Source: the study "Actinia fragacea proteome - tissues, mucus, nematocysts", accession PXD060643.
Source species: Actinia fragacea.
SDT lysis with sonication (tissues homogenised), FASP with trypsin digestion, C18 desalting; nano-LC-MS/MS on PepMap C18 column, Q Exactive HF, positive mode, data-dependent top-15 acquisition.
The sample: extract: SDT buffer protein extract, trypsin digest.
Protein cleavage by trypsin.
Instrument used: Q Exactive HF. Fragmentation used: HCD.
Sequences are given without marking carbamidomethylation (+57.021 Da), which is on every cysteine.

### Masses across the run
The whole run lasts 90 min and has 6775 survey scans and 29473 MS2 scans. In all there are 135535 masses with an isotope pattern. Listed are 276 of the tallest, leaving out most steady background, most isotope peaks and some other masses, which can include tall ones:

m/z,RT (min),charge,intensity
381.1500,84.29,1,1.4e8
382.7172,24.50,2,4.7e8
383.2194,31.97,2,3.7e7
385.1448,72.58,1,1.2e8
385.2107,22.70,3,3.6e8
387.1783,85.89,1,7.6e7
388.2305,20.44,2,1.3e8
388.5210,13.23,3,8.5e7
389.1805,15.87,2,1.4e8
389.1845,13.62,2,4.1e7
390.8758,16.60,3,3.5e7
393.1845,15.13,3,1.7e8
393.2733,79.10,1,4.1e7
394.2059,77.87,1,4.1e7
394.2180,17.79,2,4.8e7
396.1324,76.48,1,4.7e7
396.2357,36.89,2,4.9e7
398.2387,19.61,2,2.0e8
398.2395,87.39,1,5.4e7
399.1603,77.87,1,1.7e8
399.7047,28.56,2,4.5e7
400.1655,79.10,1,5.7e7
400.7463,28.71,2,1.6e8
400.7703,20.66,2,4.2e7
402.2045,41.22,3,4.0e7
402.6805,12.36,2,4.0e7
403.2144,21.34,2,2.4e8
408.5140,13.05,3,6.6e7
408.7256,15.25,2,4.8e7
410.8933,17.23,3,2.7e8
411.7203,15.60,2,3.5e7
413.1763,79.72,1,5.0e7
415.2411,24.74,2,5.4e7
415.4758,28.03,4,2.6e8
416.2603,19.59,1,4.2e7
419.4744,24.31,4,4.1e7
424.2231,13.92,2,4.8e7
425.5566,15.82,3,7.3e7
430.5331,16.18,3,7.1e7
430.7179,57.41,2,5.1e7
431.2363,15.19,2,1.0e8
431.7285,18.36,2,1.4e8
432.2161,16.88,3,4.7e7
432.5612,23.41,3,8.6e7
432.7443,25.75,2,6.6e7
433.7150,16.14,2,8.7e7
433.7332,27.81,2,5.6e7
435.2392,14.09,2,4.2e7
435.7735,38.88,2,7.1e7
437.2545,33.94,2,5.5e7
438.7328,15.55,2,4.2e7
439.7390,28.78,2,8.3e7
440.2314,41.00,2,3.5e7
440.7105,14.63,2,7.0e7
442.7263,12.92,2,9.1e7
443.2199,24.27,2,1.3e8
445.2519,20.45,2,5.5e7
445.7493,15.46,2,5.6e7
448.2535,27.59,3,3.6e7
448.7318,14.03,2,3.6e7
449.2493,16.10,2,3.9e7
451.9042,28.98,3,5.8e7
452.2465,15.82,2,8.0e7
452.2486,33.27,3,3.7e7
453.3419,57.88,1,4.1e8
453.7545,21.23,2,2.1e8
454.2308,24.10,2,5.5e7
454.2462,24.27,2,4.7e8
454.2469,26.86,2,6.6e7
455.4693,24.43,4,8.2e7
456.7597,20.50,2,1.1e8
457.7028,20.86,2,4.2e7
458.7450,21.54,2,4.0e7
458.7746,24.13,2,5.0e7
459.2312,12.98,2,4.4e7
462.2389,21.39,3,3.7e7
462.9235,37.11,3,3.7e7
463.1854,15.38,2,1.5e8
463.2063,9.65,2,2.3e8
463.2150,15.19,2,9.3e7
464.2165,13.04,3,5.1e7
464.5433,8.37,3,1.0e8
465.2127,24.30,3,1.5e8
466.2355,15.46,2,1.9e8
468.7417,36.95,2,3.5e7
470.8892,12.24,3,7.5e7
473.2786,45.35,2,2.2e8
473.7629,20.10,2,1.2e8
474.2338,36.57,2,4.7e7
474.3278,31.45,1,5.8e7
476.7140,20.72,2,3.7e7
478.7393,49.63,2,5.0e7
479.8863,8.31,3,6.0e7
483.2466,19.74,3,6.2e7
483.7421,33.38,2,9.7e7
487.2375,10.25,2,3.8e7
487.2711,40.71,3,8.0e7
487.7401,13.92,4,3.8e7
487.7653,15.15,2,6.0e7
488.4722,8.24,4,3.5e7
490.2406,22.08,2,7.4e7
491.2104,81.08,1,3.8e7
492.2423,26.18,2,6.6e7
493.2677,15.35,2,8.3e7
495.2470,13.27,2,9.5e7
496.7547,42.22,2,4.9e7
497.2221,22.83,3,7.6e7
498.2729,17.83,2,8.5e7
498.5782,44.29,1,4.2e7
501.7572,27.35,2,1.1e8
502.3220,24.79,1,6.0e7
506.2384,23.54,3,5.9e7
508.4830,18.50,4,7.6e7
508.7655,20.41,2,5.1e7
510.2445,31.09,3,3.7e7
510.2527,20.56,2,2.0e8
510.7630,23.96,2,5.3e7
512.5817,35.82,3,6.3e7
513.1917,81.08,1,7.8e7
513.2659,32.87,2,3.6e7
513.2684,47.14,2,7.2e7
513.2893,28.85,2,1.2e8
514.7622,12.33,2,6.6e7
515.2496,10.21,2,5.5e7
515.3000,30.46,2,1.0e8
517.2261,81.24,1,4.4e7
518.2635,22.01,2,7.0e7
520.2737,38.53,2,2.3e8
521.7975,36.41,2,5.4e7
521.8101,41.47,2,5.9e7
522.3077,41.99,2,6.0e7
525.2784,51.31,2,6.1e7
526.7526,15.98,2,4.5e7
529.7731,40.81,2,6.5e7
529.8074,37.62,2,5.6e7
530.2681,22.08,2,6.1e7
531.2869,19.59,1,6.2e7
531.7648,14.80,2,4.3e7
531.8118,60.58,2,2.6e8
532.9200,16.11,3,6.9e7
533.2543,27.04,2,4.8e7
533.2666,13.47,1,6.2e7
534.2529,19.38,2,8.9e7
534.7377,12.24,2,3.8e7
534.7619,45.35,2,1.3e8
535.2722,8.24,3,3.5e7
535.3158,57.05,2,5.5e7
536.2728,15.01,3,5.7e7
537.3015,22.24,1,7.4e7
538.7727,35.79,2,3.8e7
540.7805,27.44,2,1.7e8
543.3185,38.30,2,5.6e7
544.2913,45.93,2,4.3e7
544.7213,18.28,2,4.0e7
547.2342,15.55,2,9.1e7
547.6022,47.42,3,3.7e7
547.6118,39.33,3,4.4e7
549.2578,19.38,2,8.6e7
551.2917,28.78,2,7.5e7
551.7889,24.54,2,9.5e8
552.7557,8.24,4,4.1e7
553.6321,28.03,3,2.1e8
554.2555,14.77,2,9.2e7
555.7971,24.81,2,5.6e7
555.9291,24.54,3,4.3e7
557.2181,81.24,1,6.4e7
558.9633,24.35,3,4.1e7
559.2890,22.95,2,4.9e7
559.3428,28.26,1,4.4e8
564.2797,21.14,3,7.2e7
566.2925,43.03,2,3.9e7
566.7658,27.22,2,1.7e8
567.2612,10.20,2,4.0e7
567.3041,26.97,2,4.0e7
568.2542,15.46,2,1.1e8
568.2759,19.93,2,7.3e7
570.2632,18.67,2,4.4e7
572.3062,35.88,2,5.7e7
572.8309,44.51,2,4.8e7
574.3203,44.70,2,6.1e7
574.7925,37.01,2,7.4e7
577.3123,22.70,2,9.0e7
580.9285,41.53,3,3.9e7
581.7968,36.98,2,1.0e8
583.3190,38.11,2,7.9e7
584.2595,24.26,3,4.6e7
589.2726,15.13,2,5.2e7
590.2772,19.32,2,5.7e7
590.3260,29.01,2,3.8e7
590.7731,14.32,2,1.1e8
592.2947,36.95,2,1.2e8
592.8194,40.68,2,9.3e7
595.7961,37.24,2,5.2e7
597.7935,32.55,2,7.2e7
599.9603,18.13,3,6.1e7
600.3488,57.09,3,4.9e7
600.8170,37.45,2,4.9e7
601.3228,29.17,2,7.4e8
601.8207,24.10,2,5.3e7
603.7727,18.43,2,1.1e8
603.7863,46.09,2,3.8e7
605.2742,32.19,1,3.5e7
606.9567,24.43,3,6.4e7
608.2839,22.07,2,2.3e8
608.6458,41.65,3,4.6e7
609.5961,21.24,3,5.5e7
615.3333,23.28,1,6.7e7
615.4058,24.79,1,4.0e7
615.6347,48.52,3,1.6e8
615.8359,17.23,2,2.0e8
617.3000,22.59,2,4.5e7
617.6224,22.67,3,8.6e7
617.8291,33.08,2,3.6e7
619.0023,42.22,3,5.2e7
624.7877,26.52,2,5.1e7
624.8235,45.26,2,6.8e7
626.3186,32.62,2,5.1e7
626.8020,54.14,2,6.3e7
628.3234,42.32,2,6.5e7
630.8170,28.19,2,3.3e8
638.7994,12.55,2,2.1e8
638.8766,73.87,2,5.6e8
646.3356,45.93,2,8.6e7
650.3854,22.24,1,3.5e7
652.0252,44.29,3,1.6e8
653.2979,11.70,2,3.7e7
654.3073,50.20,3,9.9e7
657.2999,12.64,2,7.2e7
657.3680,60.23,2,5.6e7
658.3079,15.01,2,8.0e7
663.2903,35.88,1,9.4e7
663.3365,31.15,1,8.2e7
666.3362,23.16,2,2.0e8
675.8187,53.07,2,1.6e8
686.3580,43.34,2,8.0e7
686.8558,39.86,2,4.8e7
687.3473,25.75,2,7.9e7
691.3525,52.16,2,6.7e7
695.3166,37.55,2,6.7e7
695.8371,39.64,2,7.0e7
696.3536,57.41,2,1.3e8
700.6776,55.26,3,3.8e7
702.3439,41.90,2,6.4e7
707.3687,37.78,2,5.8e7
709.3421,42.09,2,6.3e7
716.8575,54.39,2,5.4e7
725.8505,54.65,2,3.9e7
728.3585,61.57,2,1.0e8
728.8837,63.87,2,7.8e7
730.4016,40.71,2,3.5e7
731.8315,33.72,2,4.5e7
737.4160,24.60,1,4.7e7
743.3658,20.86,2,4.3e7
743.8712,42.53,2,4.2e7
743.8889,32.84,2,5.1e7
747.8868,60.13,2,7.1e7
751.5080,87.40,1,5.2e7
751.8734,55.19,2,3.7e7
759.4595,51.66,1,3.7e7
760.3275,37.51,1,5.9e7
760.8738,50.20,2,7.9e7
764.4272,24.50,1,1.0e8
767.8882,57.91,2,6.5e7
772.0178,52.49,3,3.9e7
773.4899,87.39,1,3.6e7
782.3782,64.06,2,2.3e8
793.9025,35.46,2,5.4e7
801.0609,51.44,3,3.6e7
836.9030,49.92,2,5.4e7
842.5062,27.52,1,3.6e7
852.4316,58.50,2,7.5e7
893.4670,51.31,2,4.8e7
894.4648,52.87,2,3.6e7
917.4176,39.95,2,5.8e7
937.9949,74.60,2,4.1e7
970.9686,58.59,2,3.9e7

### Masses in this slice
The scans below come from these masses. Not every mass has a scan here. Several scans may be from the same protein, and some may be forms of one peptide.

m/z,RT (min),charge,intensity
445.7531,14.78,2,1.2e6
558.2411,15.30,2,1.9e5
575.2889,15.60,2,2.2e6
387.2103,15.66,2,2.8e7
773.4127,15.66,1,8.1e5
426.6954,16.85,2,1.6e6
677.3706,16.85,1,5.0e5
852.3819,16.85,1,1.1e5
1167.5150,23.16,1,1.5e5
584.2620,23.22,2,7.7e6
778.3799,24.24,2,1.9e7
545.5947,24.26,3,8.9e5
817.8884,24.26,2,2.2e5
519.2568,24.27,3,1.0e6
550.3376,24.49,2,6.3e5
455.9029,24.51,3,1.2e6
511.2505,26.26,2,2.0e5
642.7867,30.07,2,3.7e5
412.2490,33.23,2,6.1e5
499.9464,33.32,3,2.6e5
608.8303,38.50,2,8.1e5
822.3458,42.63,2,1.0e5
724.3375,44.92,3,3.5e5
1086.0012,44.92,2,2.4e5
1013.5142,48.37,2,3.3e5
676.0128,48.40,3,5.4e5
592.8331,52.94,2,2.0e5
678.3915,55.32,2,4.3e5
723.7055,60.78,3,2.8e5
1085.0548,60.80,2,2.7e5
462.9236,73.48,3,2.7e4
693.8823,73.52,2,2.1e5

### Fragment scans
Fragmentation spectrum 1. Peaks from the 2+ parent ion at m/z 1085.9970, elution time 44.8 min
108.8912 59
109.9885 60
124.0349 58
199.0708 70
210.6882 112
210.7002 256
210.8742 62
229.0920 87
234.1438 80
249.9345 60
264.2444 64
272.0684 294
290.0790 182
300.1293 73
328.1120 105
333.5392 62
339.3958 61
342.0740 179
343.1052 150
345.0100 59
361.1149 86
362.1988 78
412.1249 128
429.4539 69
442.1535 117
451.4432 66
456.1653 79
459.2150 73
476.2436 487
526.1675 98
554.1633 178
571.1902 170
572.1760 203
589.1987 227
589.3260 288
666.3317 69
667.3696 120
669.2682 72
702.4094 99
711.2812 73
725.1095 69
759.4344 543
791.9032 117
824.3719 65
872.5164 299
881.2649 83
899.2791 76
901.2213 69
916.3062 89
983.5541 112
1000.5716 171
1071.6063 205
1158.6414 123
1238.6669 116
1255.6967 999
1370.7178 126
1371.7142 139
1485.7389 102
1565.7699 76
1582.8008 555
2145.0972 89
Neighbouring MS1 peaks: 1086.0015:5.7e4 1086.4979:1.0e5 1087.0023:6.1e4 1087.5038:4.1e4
Labelled peaks: int(NN) 229.0920, y2 234.1438, b2-H2O 272.0684, b2 290.0790, int(ANN) 300.1293, int(PDD) 328.1120, b3-H2O 343.1052, b3 361.1149, y3 362.1988, int(NPDD) 442.1535, y4-NH3 459.2150, y4 476.2436, b5-H2O 571.1902, b5-NH3 572.1760, b5 589.1987, y5 589.3260, y6 702.4094, y7 759.4344, y15²⁺ 791.9032, y8 872.5164, b8-NH3 899.2791, b8 916.3062, y9-NH3 983.5541, y9 1000.5716, y10 1071.6063, y11 1158.6414, y12-NH3 1238.6669, y12 1255.6967, y13 1370.7178, y13 isotope 1371.7142, y14 1485.7389, y15-NH3 1565.7699, y15 1582.8008
Best match: ECANNPDDPSAQLGLINQSK (confidence 90%)
Protein: Talin-2-like (LOC116304195, A0A6P8IU60, Actinia tenebrosa)

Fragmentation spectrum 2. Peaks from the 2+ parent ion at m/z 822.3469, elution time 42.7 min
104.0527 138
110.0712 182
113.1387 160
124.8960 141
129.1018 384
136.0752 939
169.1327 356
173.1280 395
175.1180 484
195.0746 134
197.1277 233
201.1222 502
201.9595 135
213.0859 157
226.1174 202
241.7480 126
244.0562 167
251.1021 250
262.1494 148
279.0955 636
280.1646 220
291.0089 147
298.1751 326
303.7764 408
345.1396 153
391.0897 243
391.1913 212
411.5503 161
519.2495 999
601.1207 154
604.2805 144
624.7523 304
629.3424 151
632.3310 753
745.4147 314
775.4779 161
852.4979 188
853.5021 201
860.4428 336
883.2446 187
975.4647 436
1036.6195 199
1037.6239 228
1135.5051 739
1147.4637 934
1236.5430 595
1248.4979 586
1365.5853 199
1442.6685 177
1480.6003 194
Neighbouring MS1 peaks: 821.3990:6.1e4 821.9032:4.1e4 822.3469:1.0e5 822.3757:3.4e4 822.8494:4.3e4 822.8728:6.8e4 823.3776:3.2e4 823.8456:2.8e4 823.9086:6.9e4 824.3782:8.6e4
Labelled peaks: imm Y 136.0752, y1 175.1180, a2 251.1021, b2 279.0955, int(GATD) 345.1396, int(CDD) 391.0897, y3 391.1913, y5 519.2495, y6 632.3310, y7 745.4147, y8 860.4428, y9 975.4647, y10 1135.5051, y11 1236.5430, y12 1365.5853, y13 1480.6003
Best match: YDETCDDILGATDR (confidence 99%)
Protein: Talin-2-like (LOC116304195, A0A6P8IU60, Actinia tenebrosa)

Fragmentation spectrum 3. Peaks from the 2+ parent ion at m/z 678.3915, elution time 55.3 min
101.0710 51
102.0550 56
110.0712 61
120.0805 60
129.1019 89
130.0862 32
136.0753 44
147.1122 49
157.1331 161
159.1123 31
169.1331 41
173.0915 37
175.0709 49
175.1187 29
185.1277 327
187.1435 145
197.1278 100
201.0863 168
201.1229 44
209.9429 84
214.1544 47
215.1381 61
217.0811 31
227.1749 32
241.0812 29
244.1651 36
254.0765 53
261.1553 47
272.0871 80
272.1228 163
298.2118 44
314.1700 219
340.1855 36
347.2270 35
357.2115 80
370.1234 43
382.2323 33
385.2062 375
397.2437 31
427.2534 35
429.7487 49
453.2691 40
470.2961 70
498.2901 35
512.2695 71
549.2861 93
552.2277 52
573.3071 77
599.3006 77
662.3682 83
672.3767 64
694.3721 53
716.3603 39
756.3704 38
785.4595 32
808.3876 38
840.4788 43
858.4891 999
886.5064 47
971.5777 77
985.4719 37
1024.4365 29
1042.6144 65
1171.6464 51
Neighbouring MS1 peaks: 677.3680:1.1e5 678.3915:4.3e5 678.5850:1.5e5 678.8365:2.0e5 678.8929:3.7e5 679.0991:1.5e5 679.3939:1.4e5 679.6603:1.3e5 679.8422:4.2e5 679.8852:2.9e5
Labelled peaks: imm E 102.0550, y1-H2O 129.1019, y1-NH3 130.0862, y1 147.1122, a2 157.1331, int(PV-CO) 169.1331, int(AE-CO) 173.0915, b2 185.1277, int(PV) 197.1278, int(AE) 201.0863, int(IS) 201.1229, int(AEA) 272.1228, b3 314.1700, y3 347.2270, a4 357.2115, b4 385.2062, int(PVIS) 397.2437, y8²⁺ 429.7487, a5 470.2961, b5 498.2901, int(PVISD) 512.2695, y5 549.2861, int(PVISDS) 599.3006, y6 662.3682, y8-H2O 840.4788, y8 858.4891, y9 971.5777, y10 1042.6144, y11 1171.6464
Best match: LAEAIPVISDSIK (confidence 99%)
Protein: Talin-2-like (LOC116304195, A0A6P8IU60, Actinia tenebrosa)

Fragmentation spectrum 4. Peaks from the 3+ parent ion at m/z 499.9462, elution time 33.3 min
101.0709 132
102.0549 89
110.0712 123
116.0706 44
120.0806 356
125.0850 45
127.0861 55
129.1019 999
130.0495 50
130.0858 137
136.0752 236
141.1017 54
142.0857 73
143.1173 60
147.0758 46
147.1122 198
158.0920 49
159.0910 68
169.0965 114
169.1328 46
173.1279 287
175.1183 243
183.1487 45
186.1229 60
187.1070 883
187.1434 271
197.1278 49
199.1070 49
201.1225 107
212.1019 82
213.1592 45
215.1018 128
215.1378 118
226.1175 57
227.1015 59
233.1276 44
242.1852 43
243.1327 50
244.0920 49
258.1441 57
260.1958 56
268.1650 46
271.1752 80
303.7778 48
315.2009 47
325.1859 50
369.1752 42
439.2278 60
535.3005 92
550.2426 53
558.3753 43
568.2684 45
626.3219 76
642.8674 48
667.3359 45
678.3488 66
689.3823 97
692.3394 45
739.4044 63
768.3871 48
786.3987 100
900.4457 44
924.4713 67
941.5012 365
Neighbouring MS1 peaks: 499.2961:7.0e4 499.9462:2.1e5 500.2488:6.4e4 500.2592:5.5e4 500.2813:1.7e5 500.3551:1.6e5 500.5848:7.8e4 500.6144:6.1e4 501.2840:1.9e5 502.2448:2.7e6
Labelled peaks: imm Q 101.0709, imm E 102.0549, y1-H2O 129.1019, y1-NH3 130.0858, y1 147.1122, a2 187.1070, b2 215.1018, y2-NH3 258.1441, int(PNL) 325.1859, int(PNLN) 439.2278, y9²⁺ 535.3005, int(PNLNE) 568.2684, y8-NH3 924.4713, y8 941.5012
Best match: DVTLKPNLNEVQK (confidence 90%)
Protein: isopentenyl-diphosphate Delta-isomerase (LOC116302803, A0A6P8IMK7, Actinia tenebrosa)

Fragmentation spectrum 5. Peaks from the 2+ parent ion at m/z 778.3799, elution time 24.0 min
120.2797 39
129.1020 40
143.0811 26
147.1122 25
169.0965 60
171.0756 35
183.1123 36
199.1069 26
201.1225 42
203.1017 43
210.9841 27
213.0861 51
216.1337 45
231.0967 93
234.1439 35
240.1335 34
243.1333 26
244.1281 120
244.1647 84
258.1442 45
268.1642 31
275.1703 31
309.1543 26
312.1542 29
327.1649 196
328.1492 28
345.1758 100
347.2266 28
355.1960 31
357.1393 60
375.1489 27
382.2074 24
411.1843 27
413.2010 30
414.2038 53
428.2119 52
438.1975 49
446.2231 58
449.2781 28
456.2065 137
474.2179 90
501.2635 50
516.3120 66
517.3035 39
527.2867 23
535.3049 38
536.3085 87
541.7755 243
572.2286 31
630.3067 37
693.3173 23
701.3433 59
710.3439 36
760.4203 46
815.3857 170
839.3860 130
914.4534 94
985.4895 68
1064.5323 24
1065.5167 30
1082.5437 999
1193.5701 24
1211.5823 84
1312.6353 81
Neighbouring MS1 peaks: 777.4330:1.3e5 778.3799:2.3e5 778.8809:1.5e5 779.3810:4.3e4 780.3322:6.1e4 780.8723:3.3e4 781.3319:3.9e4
Labelled peaks: y1-H2O 129.1020, y1 147.1122, int(PA) 169.0965, int(VT-H2O) 183.1123, int(VT) 201.1225, int(TE-CO) 203.1017, int(TE-H2O) 213.0861, a3 216.1337, int(TE) 231.0967, int(GVT-H2O) 240.1335, b3 244.1281, y2 244.1647, int(GVT) 258.1442, int(PAV) 268.1642, b4-H2O 327.1649, int(TEP) 328.1492, b4 345.1758, y3-H2O 355.1960, int(PAVN) 382.2074, a5 446.2231, b5-H2O 456.2065, b5 474.2179, y4 501.2635, y10²⁺ 541.7755, y5 630.3067, y6 701.3433, y7 815.3857, y8 914.4534, y9 985.4895, y10-H2O 1064.5323, y10-NH3 1065.5167, y10 1082.5437, y11-H2O 1193.5701, y11 1211.5823, y12 1312.6353
Best match: SGVTEPAVNAEQEPK (confidence 99%)
Protein: Neurofilament heavy polypeptide-like (LOC116292347, A0A6P8HI19, Actinia tenebrosa)

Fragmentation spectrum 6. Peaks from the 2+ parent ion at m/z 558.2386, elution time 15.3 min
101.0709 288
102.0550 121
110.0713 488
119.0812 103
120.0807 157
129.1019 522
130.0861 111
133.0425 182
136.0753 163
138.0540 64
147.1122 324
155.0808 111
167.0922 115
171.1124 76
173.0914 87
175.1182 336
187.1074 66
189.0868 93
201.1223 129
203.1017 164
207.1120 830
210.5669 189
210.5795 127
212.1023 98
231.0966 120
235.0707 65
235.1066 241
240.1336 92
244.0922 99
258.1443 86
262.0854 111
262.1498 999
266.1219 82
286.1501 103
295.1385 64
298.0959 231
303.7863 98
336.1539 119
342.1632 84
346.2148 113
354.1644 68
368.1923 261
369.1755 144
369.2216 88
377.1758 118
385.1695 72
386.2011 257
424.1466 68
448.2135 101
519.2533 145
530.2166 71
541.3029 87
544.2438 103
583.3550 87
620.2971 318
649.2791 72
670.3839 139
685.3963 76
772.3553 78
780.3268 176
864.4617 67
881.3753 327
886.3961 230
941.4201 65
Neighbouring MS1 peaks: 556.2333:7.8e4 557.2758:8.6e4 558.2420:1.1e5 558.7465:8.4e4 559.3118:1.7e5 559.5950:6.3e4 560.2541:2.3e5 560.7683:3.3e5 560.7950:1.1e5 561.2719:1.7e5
Labelled peaks: imm F 120.0807, imm C(cam) 133.0425, y1 175.1182, a2 207.1120, b2 235.1066, y2 262.1498, b3 336.1539, y3 377.1758, y4 448.2135, y5 519.2533, y6 620.2971, y7 780.3268, y8 881.3753
Best match: SFTCTAAN[Deamidated]SR (confidence 99%)
Protein: Uncharacterized protein LOC116291831 (LOC116291831, A0A6P8HGE9, Actinia tenebrosa)

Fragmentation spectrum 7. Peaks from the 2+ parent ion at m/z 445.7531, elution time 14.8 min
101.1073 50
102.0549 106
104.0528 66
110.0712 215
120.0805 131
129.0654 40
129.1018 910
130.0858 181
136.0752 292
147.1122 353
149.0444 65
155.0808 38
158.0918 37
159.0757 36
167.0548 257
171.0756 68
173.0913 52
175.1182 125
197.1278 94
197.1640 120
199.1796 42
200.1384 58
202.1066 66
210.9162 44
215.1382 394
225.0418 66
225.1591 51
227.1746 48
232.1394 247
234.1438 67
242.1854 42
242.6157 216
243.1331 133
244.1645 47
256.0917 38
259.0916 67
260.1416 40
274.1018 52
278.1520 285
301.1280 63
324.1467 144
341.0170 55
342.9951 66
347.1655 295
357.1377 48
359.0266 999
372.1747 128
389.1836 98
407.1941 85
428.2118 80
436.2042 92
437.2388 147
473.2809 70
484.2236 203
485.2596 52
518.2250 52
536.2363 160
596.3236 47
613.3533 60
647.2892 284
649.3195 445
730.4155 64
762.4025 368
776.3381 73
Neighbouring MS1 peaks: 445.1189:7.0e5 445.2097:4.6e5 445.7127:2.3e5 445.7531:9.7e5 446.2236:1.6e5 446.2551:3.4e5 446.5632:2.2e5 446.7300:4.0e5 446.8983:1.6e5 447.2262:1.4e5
Labelled peaks: a1 101.1073, imm E 102.0549, imm M 104.0528, y1-H2O 129.1018, y1-NH3 130.0858, y1 147.1122, b2-NH3 225.1591, b4-NH3²⁺ 234.1438, b2 242.1854, y2-H2O 260.1416, y2 278.1520, int(IEE) 372.1747, y3-H2O 389.1836, y3 407.1941, precursor-NH3²⁺ 437.2388, int(LIEE) 485.2596, y4-H2O 518.2250, y4 536.2363, b5-NH3 596.3236, b5 613.3533, y5 649.3195, y6 762.4025
Best match: KLIEEMK (confidence 90%)

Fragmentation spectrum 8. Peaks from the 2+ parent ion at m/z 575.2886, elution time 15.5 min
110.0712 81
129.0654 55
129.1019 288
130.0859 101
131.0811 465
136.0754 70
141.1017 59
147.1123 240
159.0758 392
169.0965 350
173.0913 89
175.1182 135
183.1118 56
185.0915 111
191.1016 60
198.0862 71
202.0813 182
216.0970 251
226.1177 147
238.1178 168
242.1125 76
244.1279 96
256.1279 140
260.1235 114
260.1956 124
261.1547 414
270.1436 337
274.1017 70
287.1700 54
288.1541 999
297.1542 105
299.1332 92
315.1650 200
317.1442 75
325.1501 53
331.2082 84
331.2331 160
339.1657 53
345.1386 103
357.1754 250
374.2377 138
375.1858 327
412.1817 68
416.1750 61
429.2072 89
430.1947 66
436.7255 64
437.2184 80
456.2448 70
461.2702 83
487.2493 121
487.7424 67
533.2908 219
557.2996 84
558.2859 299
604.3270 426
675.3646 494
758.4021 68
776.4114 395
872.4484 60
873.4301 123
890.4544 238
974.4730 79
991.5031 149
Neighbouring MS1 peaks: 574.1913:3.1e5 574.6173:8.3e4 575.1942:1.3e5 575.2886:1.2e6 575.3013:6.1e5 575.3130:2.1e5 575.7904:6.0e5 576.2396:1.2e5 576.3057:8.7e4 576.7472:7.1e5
Labelled peaks: y1-H2O 129.1019, y1-NH3 130.0859, a2 131.0811, y1 147.1123, b2 159.0758, int(TAA-H2O) 226.1177, b3-H2O 242.1125, int(TAA) 244.1279, b3 260.1235, y2 260.1956, int(ASD) 274.1017, int(TNT-H2O) 299.1332, int(TNT) 317.1442, y3 331.2331, int(AASD) 345.1386, y9-H2O²⁺ 436.7255, y9-NH3²⁺ 437.2184, y10-H2O²⁺ 487.2493, y10-NH3²⁺ 487.7424, y5 533.2908, y6 604.3270, y7 675.3646, y8-H2O 758.4021, y8 776.4114, y9-H2O 872.4484, y9-NH3 873.4301, y9 890.4544, y10-NH3 974.4730, y10 991.5031
Best match: SATNTAASDALK (confidence 99%)
Protein: Talin-2-like (LOC116304195, A0A6P8IU60, Actinia tenebrosa)

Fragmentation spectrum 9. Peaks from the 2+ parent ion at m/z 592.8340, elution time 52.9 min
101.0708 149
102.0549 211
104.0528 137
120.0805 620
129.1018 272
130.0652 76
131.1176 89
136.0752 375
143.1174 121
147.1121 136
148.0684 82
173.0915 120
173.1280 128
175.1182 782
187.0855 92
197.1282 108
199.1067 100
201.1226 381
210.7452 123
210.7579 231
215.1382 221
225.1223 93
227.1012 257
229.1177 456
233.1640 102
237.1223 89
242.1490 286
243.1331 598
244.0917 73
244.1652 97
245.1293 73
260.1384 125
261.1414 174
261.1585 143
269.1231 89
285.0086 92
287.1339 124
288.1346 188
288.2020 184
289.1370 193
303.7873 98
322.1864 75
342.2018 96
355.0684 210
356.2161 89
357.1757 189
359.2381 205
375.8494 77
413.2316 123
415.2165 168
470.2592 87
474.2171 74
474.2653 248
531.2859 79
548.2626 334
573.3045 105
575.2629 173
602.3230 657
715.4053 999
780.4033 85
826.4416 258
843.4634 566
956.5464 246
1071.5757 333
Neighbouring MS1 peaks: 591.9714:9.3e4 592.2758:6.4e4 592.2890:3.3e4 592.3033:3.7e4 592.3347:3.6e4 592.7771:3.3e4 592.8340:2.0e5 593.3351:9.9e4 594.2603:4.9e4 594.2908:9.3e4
Labelled peaks: imm Q 101.0708, y1 175.1182, a2 201.1226, b2 229.1177, int(IQ) 242.1490, int(QD) 244.0917, y2 288.2020, b3 342.2018, int(DIQ) 357.1757, y3 359.2381, y7-H2O²⁺ 413.2316, b4 470.2592, y4 474.2653, y5 602.3230, y6 715.4053, y7 843.4634, y8 956.5464, y9 1071.5757
Best match: IDIQIQDALR (confidence 99%)
Protein: threonine--tRNA ligase (LOC116290783, A0A6P8HM74, Actinia tenebrosa)

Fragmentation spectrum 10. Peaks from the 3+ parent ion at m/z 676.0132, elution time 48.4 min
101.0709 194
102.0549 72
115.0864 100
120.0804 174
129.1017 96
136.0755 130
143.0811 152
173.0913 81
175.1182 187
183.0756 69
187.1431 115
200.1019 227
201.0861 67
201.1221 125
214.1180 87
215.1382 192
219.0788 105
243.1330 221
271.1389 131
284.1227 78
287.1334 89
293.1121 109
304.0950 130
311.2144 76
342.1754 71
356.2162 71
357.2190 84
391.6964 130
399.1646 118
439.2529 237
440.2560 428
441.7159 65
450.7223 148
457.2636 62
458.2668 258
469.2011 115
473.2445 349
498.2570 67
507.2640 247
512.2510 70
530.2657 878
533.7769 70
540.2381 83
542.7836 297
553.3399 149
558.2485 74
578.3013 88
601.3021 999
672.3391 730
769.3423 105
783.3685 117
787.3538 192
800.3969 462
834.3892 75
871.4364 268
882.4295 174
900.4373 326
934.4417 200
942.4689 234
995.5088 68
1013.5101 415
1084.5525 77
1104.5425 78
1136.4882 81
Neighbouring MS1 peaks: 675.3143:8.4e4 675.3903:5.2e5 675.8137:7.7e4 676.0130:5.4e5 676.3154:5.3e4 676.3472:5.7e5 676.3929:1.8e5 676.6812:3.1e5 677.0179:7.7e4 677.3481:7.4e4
Labelled peaks: imm Q 101.0709, a1 102.0549, int(AA-CO) 115.0864, int(AA) 143.0811, a2 173.0913, y1 175.1182, b2-H2O 183.0756, int(QA) 200.1019, b2 201.0861, int(AAA) 214.1180, int(AAQ) 271.1389, b3-H2O 284.1227, int(TGQ) 287.1334, int(AAAQ) 342.1754, y8-H2O²⁺ 391.6964, b5-H2O 469.2011, y4 473.2445, y11-H2O²⁺ 498.2570, y5-H2O 512.2510, y5 530.2657, b6-H2O 540.2381, b6 558.2485, y6 601.3021, y7 672.3391, b8-H2O 769.3423, y8-NH3 783.3685, b8 787.3538, y8 800.3969, y9 871.4364, b9-H2O 882.4295, b9 900.4373, y10 942.4689, b10-H2O 995.5088, precursor²⁺ 1013.5101, b11 1084.5525
Best match: EATGQATQLIAAAQAAGPSNR (confidence 99%)
Protein: Talin-2-like (LOC116304195, A0A6P8IU60, Actinia tenebrosa)

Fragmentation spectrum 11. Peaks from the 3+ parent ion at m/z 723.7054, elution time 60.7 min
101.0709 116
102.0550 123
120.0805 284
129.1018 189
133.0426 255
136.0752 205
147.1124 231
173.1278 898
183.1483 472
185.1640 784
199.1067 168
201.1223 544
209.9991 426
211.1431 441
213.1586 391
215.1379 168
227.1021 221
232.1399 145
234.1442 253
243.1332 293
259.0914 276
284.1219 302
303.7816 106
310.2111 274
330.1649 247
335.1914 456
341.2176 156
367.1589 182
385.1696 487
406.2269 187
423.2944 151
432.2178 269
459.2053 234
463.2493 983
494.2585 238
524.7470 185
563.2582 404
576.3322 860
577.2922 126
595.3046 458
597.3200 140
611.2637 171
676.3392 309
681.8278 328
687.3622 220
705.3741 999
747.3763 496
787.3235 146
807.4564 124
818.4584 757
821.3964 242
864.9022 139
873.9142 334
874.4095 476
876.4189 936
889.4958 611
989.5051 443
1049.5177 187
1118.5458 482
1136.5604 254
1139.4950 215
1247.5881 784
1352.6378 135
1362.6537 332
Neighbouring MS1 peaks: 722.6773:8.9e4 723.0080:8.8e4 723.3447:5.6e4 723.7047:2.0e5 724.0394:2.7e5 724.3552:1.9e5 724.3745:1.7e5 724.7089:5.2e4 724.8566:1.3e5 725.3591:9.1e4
Labelled peaks: imm E 102.0550, y1-H2O 129.1018, imm C(cam) 133.0426, y1 147.1124, int(PL-CO) 183.1483, a2 185.1640, int(TP) 199.1067, int(PL) 211.1431, b2 213.1586, int(LE-CO) 215.1379, int(PE) 227.1021, y2 234.1442, int(LE) 243.1332, int(PGE) 284.1219, b3 310.2111, y3 335.1914, int(PGET) 385.1696, y4 406.2269, b4 423.2944, y5 463.2493, int(PLPGE) 494.2585, y6 576.3322, int(PLPGET) 595.3046, int(PGETPE) 611.2637, y13²⁺ 681.8278, y7-H2O 687.3622, y7 705.3741, b8 807.4564, y8 818.4584, y17-H2O²⁺ 864.9022, y17²⁺ 873.9142, y17²⁺ isotope 874.4095, y9 889.4958, y10 1049.5177, y11-H2O 1118.5458, y11 1136.5604, y12-H2O 1247.5881, y13 1362.6537
Best match: LVPLPGETPESCALELGATSK (confidence 99%)
Protein: Talin-2-like (LOC116304195, A0A6P8IU60, Actinia tenebrosa)
Likely interfering peptide: TVEEIEALMAEGR, charge 2, m/z 724.36; its peaks: b2 201.1223, y2 232.1399, b3 330.1649, y4 432.2178, b4 459.2053, y5 563.2582, y6 676.3392, y7 747.3763, y8 876.4189, y9 989.5051

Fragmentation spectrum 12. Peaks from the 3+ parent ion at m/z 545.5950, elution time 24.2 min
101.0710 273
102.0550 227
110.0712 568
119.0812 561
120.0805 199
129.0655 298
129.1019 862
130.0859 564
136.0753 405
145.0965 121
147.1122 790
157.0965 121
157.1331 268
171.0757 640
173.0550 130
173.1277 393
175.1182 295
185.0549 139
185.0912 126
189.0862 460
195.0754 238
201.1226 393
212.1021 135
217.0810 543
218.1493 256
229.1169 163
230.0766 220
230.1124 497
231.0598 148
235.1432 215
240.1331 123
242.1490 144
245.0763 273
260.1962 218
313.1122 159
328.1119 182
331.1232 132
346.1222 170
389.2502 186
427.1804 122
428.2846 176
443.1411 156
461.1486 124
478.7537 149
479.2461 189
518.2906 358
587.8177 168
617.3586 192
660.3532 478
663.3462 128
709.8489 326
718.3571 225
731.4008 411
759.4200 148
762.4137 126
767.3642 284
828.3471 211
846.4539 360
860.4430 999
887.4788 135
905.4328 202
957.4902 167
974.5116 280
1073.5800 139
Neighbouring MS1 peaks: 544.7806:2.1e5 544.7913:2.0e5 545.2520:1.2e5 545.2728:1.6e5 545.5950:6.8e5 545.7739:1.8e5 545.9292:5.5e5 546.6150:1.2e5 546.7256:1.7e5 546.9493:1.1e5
Labelled peaks: imm Q 101.0710, imm E 102.0550, y1-H2O 129.1019, y1-NH3 130.0859, y1 147.1122, a2 189.0862, b2 217.0810, y2 260.1962, int(DET-H2O) 328.1119, int(DET) 346.1222, b4-H2O 443.1411, b4 461.1486, y8-H2O²⁺ 478.7537, y8-NH3²⁺ 479.2461, y10²⁺ 587.8177, y12²⁺ 709.8489, y6 718.3571, y13²⁺ 767.3642, y7 846.4539, y8-NH3 957.4902, y8 974.5116, y9 1073.5800
Best match: TDDETVQKEEEAIK (confidence 99%)
Protein: Endoplasmin-like (LOC116304863, A0A6P8IX34, Actinia tenebrosa)

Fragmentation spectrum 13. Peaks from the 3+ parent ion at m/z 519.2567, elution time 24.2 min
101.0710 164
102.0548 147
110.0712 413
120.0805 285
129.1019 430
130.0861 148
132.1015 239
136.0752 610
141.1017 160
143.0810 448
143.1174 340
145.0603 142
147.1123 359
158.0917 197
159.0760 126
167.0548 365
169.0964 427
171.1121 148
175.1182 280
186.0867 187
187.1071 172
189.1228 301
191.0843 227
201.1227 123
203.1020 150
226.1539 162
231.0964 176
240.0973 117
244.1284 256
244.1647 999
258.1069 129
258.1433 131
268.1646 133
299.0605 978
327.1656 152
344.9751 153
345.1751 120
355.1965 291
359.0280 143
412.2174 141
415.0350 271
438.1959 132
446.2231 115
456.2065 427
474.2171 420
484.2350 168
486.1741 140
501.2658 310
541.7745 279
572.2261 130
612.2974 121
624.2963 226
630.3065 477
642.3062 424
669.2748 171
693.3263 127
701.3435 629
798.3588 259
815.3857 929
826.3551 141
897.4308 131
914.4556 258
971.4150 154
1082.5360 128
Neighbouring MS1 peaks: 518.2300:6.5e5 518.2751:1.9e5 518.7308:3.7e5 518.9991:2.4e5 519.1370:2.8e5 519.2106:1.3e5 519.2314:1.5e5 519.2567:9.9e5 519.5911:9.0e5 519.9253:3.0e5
Same neutral mass as scan 5, at another charge and at about the same time. The peaks in common include that scan's y2, y4, y5, y6, y7, y8, y10 and y10²⁺.
Labelled peaks: imm Q 101.0710, imm E 102.0548, y1-H2O 129.1019, y1-NH3 130.0861, int(PA-CO) 141.1017, int(AV-CO) 143.1174, b2 145.0603, y1 147.1123, int(NA-CO) 158.0917, int(PA) 169.0964, int(AV) 171.1121, int(NA) 186.0867, y3²⁺ 187.1071, int(VT) 201.1227, int(TE-CO) 203.1020, y2-H2O 226.1539, int(TE) 231.0964, int(EQ-H2O) 240.0973, b3 244.1284, y2 244.1647, int(EQ) 258.1069, int(GVT) 258.1433, int(PAV) 268.1646, b4-H2O 327.1656, b4 345.1751, y3-H2O 355.1965, a5 446.2231, b5-H2O 456.2065, b5 474.2171, y4-NH3 484.2350, y4 501.2658, y10²⁺ 541.7745, y5-H2O 612.2974, b7-H2O 624.2963, y5 630.3065, b7 642.3062, y6 701.3435, y7-NH3 798.3588, y7 815.3857, y8-NH3 897.4308, y8 914.4556, y10 1082.5360
Best match: SGVTEPAVNAEQEPK (confidence 99%)
Protein: Neurofilament heavy polypeptide-like (LOC116292347, A0A6P8HI19, Actinia tenebrosa)

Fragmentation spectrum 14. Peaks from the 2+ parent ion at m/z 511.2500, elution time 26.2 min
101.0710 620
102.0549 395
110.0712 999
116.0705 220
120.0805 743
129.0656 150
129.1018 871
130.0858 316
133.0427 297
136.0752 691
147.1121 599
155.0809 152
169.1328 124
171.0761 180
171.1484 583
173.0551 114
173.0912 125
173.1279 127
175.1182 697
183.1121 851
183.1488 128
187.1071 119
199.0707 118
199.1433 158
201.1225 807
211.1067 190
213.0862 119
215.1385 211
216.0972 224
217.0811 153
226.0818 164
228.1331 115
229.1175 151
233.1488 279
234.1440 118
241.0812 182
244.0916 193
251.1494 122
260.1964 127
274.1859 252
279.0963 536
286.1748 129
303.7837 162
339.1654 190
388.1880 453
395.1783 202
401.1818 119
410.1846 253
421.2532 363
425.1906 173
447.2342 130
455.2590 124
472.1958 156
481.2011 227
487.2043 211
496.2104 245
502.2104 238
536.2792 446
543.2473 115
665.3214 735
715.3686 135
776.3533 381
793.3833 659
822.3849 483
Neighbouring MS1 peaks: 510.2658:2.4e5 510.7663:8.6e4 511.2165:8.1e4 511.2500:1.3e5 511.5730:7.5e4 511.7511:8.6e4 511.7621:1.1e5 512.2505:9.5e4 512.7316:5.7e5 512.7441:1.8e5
Labelled peaks: no ion series assigned
Best match: unidentified

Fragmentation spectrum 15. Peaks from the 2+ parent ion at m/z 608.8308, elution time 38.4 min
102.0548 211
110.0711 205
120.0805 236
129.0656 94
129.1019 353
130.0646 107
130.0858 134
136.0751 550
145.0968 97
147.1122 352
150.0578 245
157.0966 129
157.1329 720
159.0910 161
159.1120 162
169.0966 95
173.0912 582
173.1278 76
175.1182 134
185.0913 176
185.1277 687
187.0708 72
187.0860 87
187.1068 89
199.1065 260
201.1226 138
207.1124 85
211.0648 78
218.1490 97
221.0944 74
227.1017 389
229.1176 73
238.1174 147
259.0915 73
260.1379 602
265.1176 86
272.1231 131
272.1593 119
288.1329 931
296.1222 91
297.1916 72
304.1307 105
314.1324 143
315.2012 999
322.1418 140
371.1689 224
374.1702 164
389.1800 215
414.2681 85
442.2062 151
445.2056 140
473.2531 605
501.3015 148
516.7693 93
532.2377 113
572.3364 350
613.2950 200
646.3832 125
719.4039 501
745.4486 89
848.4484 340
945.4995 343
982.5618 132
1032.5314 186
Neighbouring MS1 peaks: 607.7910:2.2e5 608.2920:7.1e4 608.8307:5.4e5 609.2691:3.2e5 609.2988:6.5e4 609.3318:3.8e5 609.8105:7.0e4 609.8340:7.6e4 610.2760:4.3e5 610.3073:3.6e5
Labelled peaks: imm E 102.0548, imm F 120.0805, y1-H2O 129.1019, y1-NH3 130.0858, y1 147.1122, int(SP-CO) 157.0966, a2 157.1329, int(SV-CO) 159.1120, int(PA) 169.0966, int(SP) 185.0913, b2 185.1277, int(SV) 187.1068, int(PE-CO) 199.1065, y2-NH3 201.1226, y2 218.1490, int(PE) 227.1017, b3 272.1593, int(SPE-H2O) 296.1222, y3-H2O 297.1916, int(SPE) 314.1324, y3 315.2012, int(PEF) 374.1702, y4 414.2681, int(PEFA) 445.2056, y9²⁺ 473.2531, y5 501.3015, y10²⁺ 516.7693, int(PEFAS) 532.2377, y6 572.3364, y7 719.4039, y8 848.4484, y9 945.4995, y10 1032.5314
Best match: ALSPEFASVPAK (confidence 99%)
Protein: Talin-2-like (LOC116304195, A0A6P8IU60, Actinia tenebrosa)

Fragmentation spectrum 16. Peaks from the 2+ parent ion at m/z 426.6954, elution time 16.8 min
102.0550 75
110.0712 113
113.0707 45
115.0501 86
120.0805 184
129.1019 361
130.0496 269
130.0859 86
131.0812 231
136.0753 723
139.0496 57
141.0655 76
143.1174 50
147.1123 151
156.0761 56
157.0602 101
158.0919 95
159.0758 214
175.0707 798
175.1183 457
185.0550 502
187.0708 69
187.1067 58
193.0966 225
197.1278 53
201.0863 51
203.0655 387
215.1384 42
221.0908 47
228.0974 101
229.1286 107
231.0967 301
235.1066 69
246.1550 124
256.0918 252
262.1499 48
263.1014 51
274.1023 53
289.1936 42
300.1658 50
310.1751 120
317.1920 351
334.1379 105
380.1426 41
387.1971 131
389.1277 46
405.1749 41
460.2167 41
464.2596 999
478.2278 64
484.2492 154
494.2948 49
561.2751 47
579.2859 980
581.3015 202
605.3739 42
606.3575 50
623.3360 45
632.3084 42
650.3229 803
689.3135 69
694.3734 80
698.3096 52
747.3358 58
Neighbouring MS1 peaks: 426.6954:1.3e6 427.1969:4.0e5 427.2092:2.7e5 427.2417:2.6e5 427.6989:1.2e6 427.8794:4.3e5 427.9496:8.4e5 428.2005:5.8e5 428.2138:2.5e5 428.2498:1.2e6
Labelled peaks: imm F 120.0805, int(SA-CO) 131.0812, int(SA-H2O) 141.0655, y1-NH3 158.0919, int(SA) 159.0758, a2 175.0707, y1 175.1183, b2-H2O 185.0550, int(AD) 187.0708, b2 203.0655, y2-NH3 229.1286, int(DF-CO) 235.1066, y2 246.1550, b3-H2O 256.0918, int(DF) 263.1014, b3 274.1023, y3-NH3 300.1658, y3 317.1920, int(ADF) 334.1379, b4 389.1277, int(ADFA) 405.1749, y4 464.2596, y5-H2O 561.2751, y5 579.2859, y6-H2O 632.3084, y6 650.3229
Best match: DSADFAAR (confidence 99%)
Protein: Endoplasmin-like (LOC116304863, A0A6P8IX34, Actinia tenebrosa)

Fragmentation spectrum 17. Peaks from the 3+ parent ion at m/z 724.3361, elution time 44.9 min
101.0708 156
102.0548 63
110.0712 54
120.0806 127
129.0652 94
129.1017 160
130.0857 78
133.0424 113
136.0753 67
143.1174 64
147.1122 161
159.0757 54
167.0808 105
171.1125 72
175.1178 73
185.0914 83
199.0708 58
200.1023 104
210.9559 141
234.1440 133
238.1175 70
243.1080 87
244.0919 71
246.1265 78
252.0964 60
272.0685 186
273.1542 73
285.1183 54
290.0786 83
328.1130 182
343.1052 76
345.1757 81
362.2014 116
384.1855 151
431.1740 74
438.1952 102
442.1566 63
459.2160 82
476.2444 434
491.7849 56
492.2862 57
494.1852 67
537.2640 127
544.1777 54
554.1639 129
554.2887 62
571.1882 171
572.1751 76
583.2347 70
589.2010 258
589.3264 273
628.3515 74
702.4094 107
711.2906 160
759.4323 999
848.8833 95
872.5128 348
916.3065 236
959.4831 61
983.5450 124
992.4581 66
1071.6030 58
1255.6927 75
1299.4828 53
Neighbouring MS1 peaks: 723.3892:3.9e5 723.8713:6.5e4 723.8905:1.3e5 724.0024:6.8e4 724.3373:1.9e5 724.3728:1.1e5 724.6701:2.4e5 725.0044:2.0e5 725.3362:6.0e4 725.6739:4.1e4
The same neutral mass as scan 1, in a different charge state and at about the same time. The peaks in common include that scan's y3, y4, y5, y6, y7, y8, y10 and y12.
Labelled peaks: imm Q 101.0708, a1 102.0548, y1-H2O 129.1017, y1-NH3 130.0857, imm C(cam) 133.0424, int(LG-CO) 143.1174, y1 147.1122, int(SA) 159.0757, int(PS-H2O) 167.0808, int(LG) 171.1125, int(PS) 185.0914, int(AQ) 200.1023, y2 234.1440, int(NQ) 243.1080, b2-H2O 272.0685, b2 290.0786, int(PDD) 328.1130, b3-H2O 343.1052, y3-NH3 345.1757, y3 362.2014, int(PSAQ) 384.1855, int(NPDD) 442.1566, y4-NH3 459.2160, y4 476.2444, y9-H2O²⁺ 491.7849, y9-H2O²⁺ isotope 492.2862, int(PSAQLG) 554.2887, b5-H2O 571.1882, b5-NH3 572.1751, int(PDDPSA) 583.2347, b5 589.2010, y5 589.3264, y12²⁺ 628.3515, y6 702.4094, y7 759.4323, y8 872.5128, b8 916.3065, y9-NH3 983.5450, y10 1071.6030, y12 1255.6927, b12 1299.4828
Best match: ECANNPDDPSAQLGLINQSK (confidence 99%)
Protein: Talin-2-like (LOC116304195, A0A6P8IU60, Actinia tenebrosa)

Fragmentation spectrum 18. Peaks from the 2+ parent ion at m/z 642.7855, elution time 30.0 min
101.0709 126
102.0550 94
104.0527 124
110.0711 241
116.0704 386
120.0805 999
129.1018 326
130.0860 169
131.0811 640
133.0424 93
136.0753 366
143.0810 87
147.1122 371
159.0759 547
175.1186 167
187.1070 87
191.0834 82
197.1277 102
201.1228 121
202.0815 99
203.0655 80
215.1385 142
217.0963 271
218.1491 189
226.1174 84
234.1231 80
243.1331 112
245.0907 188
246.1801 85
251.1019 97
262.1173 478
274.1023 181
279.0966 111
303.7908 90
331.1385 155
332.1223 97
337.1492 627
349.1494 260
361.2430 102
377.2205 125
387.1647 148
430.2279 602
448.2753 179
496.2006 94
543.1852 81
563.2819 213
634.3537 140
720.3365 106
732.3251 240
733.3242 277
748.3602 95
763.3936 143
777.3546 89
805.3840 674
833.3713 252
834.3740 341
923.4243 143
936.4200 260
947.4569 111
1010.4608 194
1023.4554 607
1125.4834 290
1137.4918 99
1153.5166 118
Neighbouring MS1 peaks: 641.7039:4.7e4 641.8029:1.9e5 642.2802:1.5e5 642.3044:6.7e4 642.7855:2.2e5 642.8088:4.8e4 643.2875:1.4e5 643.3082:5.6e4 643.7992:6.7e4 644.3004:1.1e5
Labelled peaks: imm E 102.0550, imm M 104.0527, imm F 120.0805, y1-H2O 129.1018, y1-NH3 130.0860, y1 147.1122, a2 234.1231, b2-NH3 245.0907, y2 246.1801, b2 262.1173, b3-H2O 331.1385, b3-NH3 332.1223, b3 349.1494, y3 377.2205, y5 563.2819, y7 748.3602, y8 805.3840, y9 936.4200, y10 1023.4554, y11 1137.4918
Best match: FNSMGNAGEMVK (confidence 99%)
Protein: Talin-2-like (LOC116304195, A0A6P8IU60, Actinia tenebrosa)

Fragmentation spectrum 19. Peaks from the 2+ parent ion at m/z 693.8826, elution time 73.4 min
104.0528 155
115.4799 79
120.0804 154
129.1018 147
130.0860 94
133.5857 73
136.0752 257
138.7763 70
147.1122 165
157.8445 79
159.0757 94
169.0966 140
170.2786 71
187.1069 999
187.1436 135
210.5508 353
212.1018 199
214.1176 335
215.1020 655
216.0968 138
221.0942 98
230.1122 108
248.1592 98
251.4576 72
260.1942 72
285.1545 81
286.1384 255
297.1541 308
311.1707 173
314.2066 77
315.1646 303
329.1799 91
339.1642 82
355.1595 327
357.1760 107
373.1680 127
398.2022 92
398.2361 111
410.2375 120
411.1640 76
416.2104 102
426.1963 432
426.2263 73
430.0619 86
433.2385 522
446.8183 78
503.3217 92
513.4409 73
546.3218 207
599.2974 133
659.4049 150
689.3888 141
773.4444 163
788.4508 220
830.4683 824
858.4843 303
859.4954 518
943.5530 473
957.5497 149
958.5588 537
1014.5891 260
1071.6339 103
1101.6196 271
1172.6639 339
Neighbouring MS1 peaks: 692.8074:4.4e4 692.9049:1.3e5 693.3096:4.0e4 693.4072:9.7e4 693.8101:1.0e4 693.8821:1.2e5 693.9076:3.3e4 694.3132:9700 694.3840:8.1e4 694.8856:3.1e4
Labelled peaks: y1-H2O 129.1018, y1-NH3 130.0860, y1 147.1122, int(AS) 159.0757, a2 187.1069, int(ASA-H2O) 212.1018, b2 215.1020, int(ASA) 230.1122, y2 248.1592, int(LGN) 285.1545, b3 286.1384, int(VASA) 329.1799, b4-H2O 355.1595, b4 373.1680, int(LGNL) 398.2361, y4-NH3 416.2104, b5-H2O 426.1963, y4 433.2385, y5 546.3218, y6 659.4049, y7 773.4444, y8 830.4683, y9 943.5530, y10 1014.5891, y11 1101.6196, y12 1172.6639
Best match: DVASALGNLINATK (confidence 99%)
Protein: Talin-2-like (LOC116304195, A0A6P8IU60, Actinia tenebrosa)

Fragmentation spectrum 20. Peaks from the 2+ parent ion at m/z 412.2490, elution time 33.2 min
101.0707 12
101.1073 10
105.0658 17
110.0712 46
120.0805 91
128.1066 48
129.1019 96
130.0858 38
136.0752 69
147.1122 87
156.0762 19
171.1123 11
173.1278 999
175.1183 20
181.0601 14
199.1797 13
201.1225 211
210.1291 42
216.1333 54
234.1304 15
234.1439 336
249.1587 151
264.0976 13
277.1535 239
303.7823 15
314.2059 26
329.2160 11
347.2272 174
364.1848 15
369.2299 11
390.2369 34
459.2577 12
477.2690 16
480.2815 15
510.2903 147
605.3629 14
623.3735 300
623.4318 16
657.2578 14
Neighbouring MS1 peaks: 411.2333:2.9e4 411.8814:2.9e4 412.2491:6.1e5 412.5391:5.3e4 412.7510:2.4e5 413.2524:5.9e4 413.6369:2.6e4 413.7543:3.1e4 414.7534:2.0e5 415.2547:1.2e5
Labelled peaks: imm K 101.1073, y1-H2O 129.1019, y1-NH3 130.0858, imm Y 136.0752, y1 147.1122, a2 173.1278, b2 201.1225, y2-H2O 216.1333, y2 234.1439, int(LY-CO) 249.1587, int(LY) 277.1535, b3 314.2059, y3-H2O 329.2160, y3 347.2272, int(YIS) 364.1848, int(ILY) 390.2369, b4-H2O 459.2577, b4 477.2690, y4 510.2903, y5-H2O 605.3629, y5 623.3735
Best match: SILYISK (confidence 75%)
Protein: Endoplasmin-like (LOC116304863, A0A6P8IX34, Actinia tenebrosa), if the peptide is right

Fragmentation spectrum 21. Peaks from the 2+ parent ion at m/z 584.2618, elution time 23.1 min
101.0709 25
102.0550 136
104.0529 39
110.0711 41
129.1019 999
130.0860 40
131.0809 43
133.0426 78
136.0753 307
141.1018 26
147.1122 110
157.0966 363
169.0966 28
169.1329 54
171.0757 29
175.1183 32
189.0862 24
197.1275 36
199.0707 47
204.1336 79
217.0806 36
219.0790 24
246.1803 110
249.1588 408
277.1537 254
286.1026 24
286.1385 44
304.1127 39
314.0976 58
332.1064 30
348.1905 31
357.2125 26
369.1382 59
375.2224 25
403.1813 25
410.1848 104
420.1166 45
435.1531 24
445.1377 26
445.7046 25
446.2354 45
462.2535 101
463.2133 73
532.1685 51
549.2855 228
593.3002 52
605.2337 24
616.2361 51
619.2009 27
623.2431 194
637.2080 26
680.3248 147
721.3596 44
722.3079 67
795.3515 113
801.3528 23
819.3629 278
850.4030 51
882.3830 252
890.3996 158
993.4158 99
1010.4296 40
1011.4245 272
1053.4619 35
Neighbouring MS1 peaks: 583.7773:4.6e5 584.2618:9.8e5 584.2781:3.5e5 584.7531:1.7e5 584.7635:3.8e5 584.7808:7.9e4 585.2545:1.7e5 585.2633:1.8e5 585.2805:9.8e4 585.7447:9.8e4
Labelled peaks: imm E 102.0550, imm M 104.0529, a2 129.1019, y1-NH3 130.0860, y1 147.1122, b2 157.0966, int(ES-CO) 189.0862, int(ES-H2O) 199.0707, int(ES) 217.0806, int(MS) 219.0790, y2 246.1803, int(SSE-H2O) 286.1026, b3 286.1385, int(SSE) 304.1127, int(ESD-H2O) 314.0976, int(ESD) 332.1064, y3-H2O 357.2125, y3 375.2224, int(SSEV) 403.1813, int(MSSE) 435.1531, y4 462.2535, y5 549.2855, y6 680.3248, y7 795.3515, y8 882.3830, y9-H2O 993.4158, y9 1011.4245
Best match: GVESDMSSEVK (confidence 99%)
Protein: heme oxygenase (biliverdin-producing) (LOC116298139, A0A6P8I4I4, Actinia tenebrosa)

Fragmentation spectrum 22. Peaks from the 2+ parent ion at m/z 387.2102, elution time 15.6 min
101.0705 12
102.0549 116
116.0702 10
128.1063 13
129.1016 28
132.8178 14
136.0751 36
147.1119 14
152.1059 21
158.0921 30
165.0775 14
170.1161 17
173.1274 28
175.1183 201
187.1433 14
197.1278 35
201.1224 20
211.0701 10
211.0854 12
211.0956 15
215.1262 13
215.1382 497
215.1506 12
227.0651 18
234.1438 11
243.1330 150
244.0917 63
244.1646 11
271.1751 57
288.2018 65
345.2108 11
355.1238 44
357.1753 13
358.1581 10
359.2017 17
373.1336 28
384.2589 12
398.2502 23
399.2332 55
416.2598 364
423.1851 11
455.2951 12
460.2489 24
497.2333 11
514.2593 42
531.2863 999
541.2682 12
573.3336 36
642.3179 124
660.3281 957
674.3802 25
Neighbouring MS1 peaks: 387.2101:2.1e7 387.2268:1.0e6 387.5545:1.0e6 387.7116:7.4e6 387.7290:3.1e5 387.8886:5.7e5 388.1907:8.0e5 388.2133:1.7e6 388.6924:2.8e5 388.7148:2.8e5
Labelled peaks: imm E 102.0549, y1-NH3 158.0921, y1 175.1183, a2 215.1382, b2 243.1330, int(DGA) 244.0917, y2-NH3 271.1751, y2 288.2018, int(DGAL) 357.1753, b3 358.1581, int(EDGA) 373.1336, y4-H2O 398.2502, y4-NH3 399.2332, y4 416.2598, y5-NH3 514.2593, y5 531.2863, y6-H2O 642.3179, y6 660.3281
Best match: IEDGALR (confidence 99%)
Protein: Transmembrane protein 214-A-like (LOC116305095, A0A6P8IUR7, Actinia tenebrosa)

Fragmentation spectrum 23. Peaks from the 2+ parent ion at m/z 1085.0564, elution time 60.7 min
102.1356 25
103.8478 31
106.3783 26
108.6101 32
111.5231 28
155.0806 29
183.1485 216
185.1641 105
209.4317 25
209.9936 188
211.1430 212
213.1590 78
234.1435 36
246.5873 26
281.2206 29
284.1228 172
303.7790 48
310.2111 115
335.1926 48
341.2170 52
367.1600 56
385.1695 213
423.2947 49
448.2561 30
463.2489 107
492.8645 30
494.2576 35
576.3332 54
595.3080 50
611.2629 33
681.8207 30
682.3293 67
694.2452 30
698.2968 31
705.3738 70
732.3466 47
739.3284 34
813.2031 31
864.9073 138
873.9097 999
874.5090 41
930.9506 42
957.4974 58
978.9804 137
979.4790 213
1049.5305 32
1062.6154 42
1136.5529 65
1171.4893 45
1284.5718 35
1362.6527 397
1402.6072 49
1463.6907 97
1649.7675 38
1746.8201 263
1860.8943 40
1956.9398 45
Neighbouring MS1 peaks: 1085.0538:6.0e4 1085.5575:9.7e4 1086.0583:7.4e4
Same neutral mass as scan 11, at another charge and at about the same time. Recurring here: that scan's y5, y6, y7, y10, y11, y13, y13²⁺ and y17²⁺.
Labelled peaks: int(PG) 155.0806, int(PL-CO) 183.1485, a2 185.1641, int(PL) 211.1430, b2 213.1590, y2 234.1435, int(PGE) 284.1228, b3 310.2111, y3 335.1926, int(PGET) 385.1695, b4 423.2947, y5 463.2489, int(PLPGE) 494.2576, y6 576.3332, int(PLPGET) 595.3080, int(PGETPE) 611.2629, y13²⁺ 681.8207, y7 705.3738, y14²⁺ 732.3466, y17-H2O²⁺ 864.9073, y17²⁺ 873.9097, y19²⁺ 978.9804, y19²⁺ isotope 979.4790, y10 1049.5305, y11 1136.5529, y13 1362.6527, y14 1463.6907, y16 1649.7675, y17 1746.8201, y19 1956.9398
Best match: LVPLPGETPESCALELGATSK (confidence 99%)
Protein: Talin-2-like (LOC116304195, A0A6P8IU60, Actinia tenebrosa)

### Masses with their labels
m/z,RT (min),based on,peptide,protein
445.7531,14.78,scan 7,KLIEEMK,-
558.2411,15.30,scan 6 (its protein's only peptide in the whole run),SFTCTAAN[Deamidated]SR,Uncharacterized protein LOC116291831 (A0A6P8HGE9) (rests on one peptide)
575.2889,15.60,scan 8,SATNTAASDALK,Talin-2-like (A0A6P8IU60)
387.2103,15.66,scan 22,IEDGALR,Transmembrane protein 214-A-like (A0A6P8IUR7)
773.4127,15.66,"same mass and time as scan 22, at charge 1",IEDGALR,Transmembrane protein 214-A-like (A0A6P8IUR7)
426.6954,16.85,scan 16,DSADFAAR,Endoplasmin-like (A0A6P8IX34)
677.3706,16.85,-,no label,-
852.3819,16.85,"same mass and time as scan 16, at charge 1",DSADFAAR,Endoplasmin-like (A0A6P8IX34)
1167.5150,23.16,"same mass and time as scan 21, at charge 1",GVESDMSSEVK,heme oxygenase (biliverdin-producing) (A0A6P8I4I4)
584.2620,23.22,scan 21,GVESDMSSEVK,heme oxygenase (biliverdin-producing) (A0A6P8I4I4)
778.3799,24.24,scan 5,SGVTEPAVNAEQEPK,Neurofilament heavy polypeptide-like (A0A6P8HI19)
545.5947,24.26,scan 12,TDDETVQKEEEAIK,Endoplasmin-like (A0A6P8IX34)
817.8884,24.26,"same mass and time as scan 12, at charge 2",TDDETVQKEEEAIK,Endoplasmin-like (A0A6P8IX34)
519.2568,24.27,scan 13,SGVTEPAVNAEQEPK,Neurofilament heavy polypeptide-like (A0A6P8HI19)
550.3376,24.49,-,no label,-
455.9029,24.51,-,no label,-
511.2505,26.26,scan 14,no label,-
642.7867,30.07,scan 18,FNSMGNAGEMVK,Talin-2-like (A0A6P8IU60)
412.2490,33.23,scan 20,SILYISK (uncertain),"Endoplasmin-like (A0A6P8IX34), if the peptide is right"
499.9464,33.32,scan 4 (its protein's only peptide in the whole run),DVTLKPNLNEVQK,isopentenyl-diphosphate Delta-isomerase (A0A6P8IMK7) (rests on one peptide)
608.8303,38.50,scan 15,ALSPEFASVPAK,Talin-2-like (A0A6P8IU60)
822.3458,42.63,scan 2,YDETCDDILGATDR,Talin-2-like (A0A6P8IU60)
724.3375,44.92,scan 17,ECANNPDDPSAQLGLINQSK,Talin-2-like (A0A6P8IU60)
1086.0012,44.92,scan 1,ECANNPDDPSAQLGLINQSK,Talin-2-like (A0A6P8IU60)
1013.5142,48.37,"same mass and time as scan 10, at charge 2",EATGQATQLIAAAQAAGPSNR,Talin-2-like (A0A6P8IU60)
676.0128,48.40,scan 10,EATGQATQLIAAAQAAGPSNR,Talin-2-like (A0A6P8IU60)
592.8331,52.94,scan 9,IDIQIQDALR,threonine--tRNA ligase (A0A6P8HM74)
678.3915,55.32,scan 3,LAEAIPVISDSIK,Talin-2-like (A0A6P8IU60)
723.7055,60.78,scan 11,LVPLPGETPESCALELGATSK,Talin-2-like (A0A6P8IU60)
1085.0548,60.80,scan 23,LVPLPGETPESCALELGATSK,Talin-2-like (A0A6P8IU60)
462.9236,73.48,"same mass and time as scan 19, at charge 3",DVASALGNLINATK,Talin-2-like (A0A6P8IU60)
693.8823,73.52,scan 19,DVASALGNLINATK,Talin-2-like (A0A6P8IU60)

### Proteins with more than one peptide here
- Scans 1, 2, 3, 8, 10, 11, 15, 17, 18, 19 and 23: 9 peptides of Talin-2-like (LOC116304195, A0A6P8IU60, Actinia tenebrosa). These scans cover residues 820-833, 835-846, 921-932, 945-965, 993-1012, 1097-1117, 1424-1436, 1597-1608 and 2114-2127 of its 2562 residues.
- Scans 12 and 16: 2 peptides of Endoplasmin-like (LOC116304863, A0A6P8IX34, Actinia tenebrosa). These scans cover residues 51-64 and 768-775 of its 859 residues. Scan 20 may belong here too.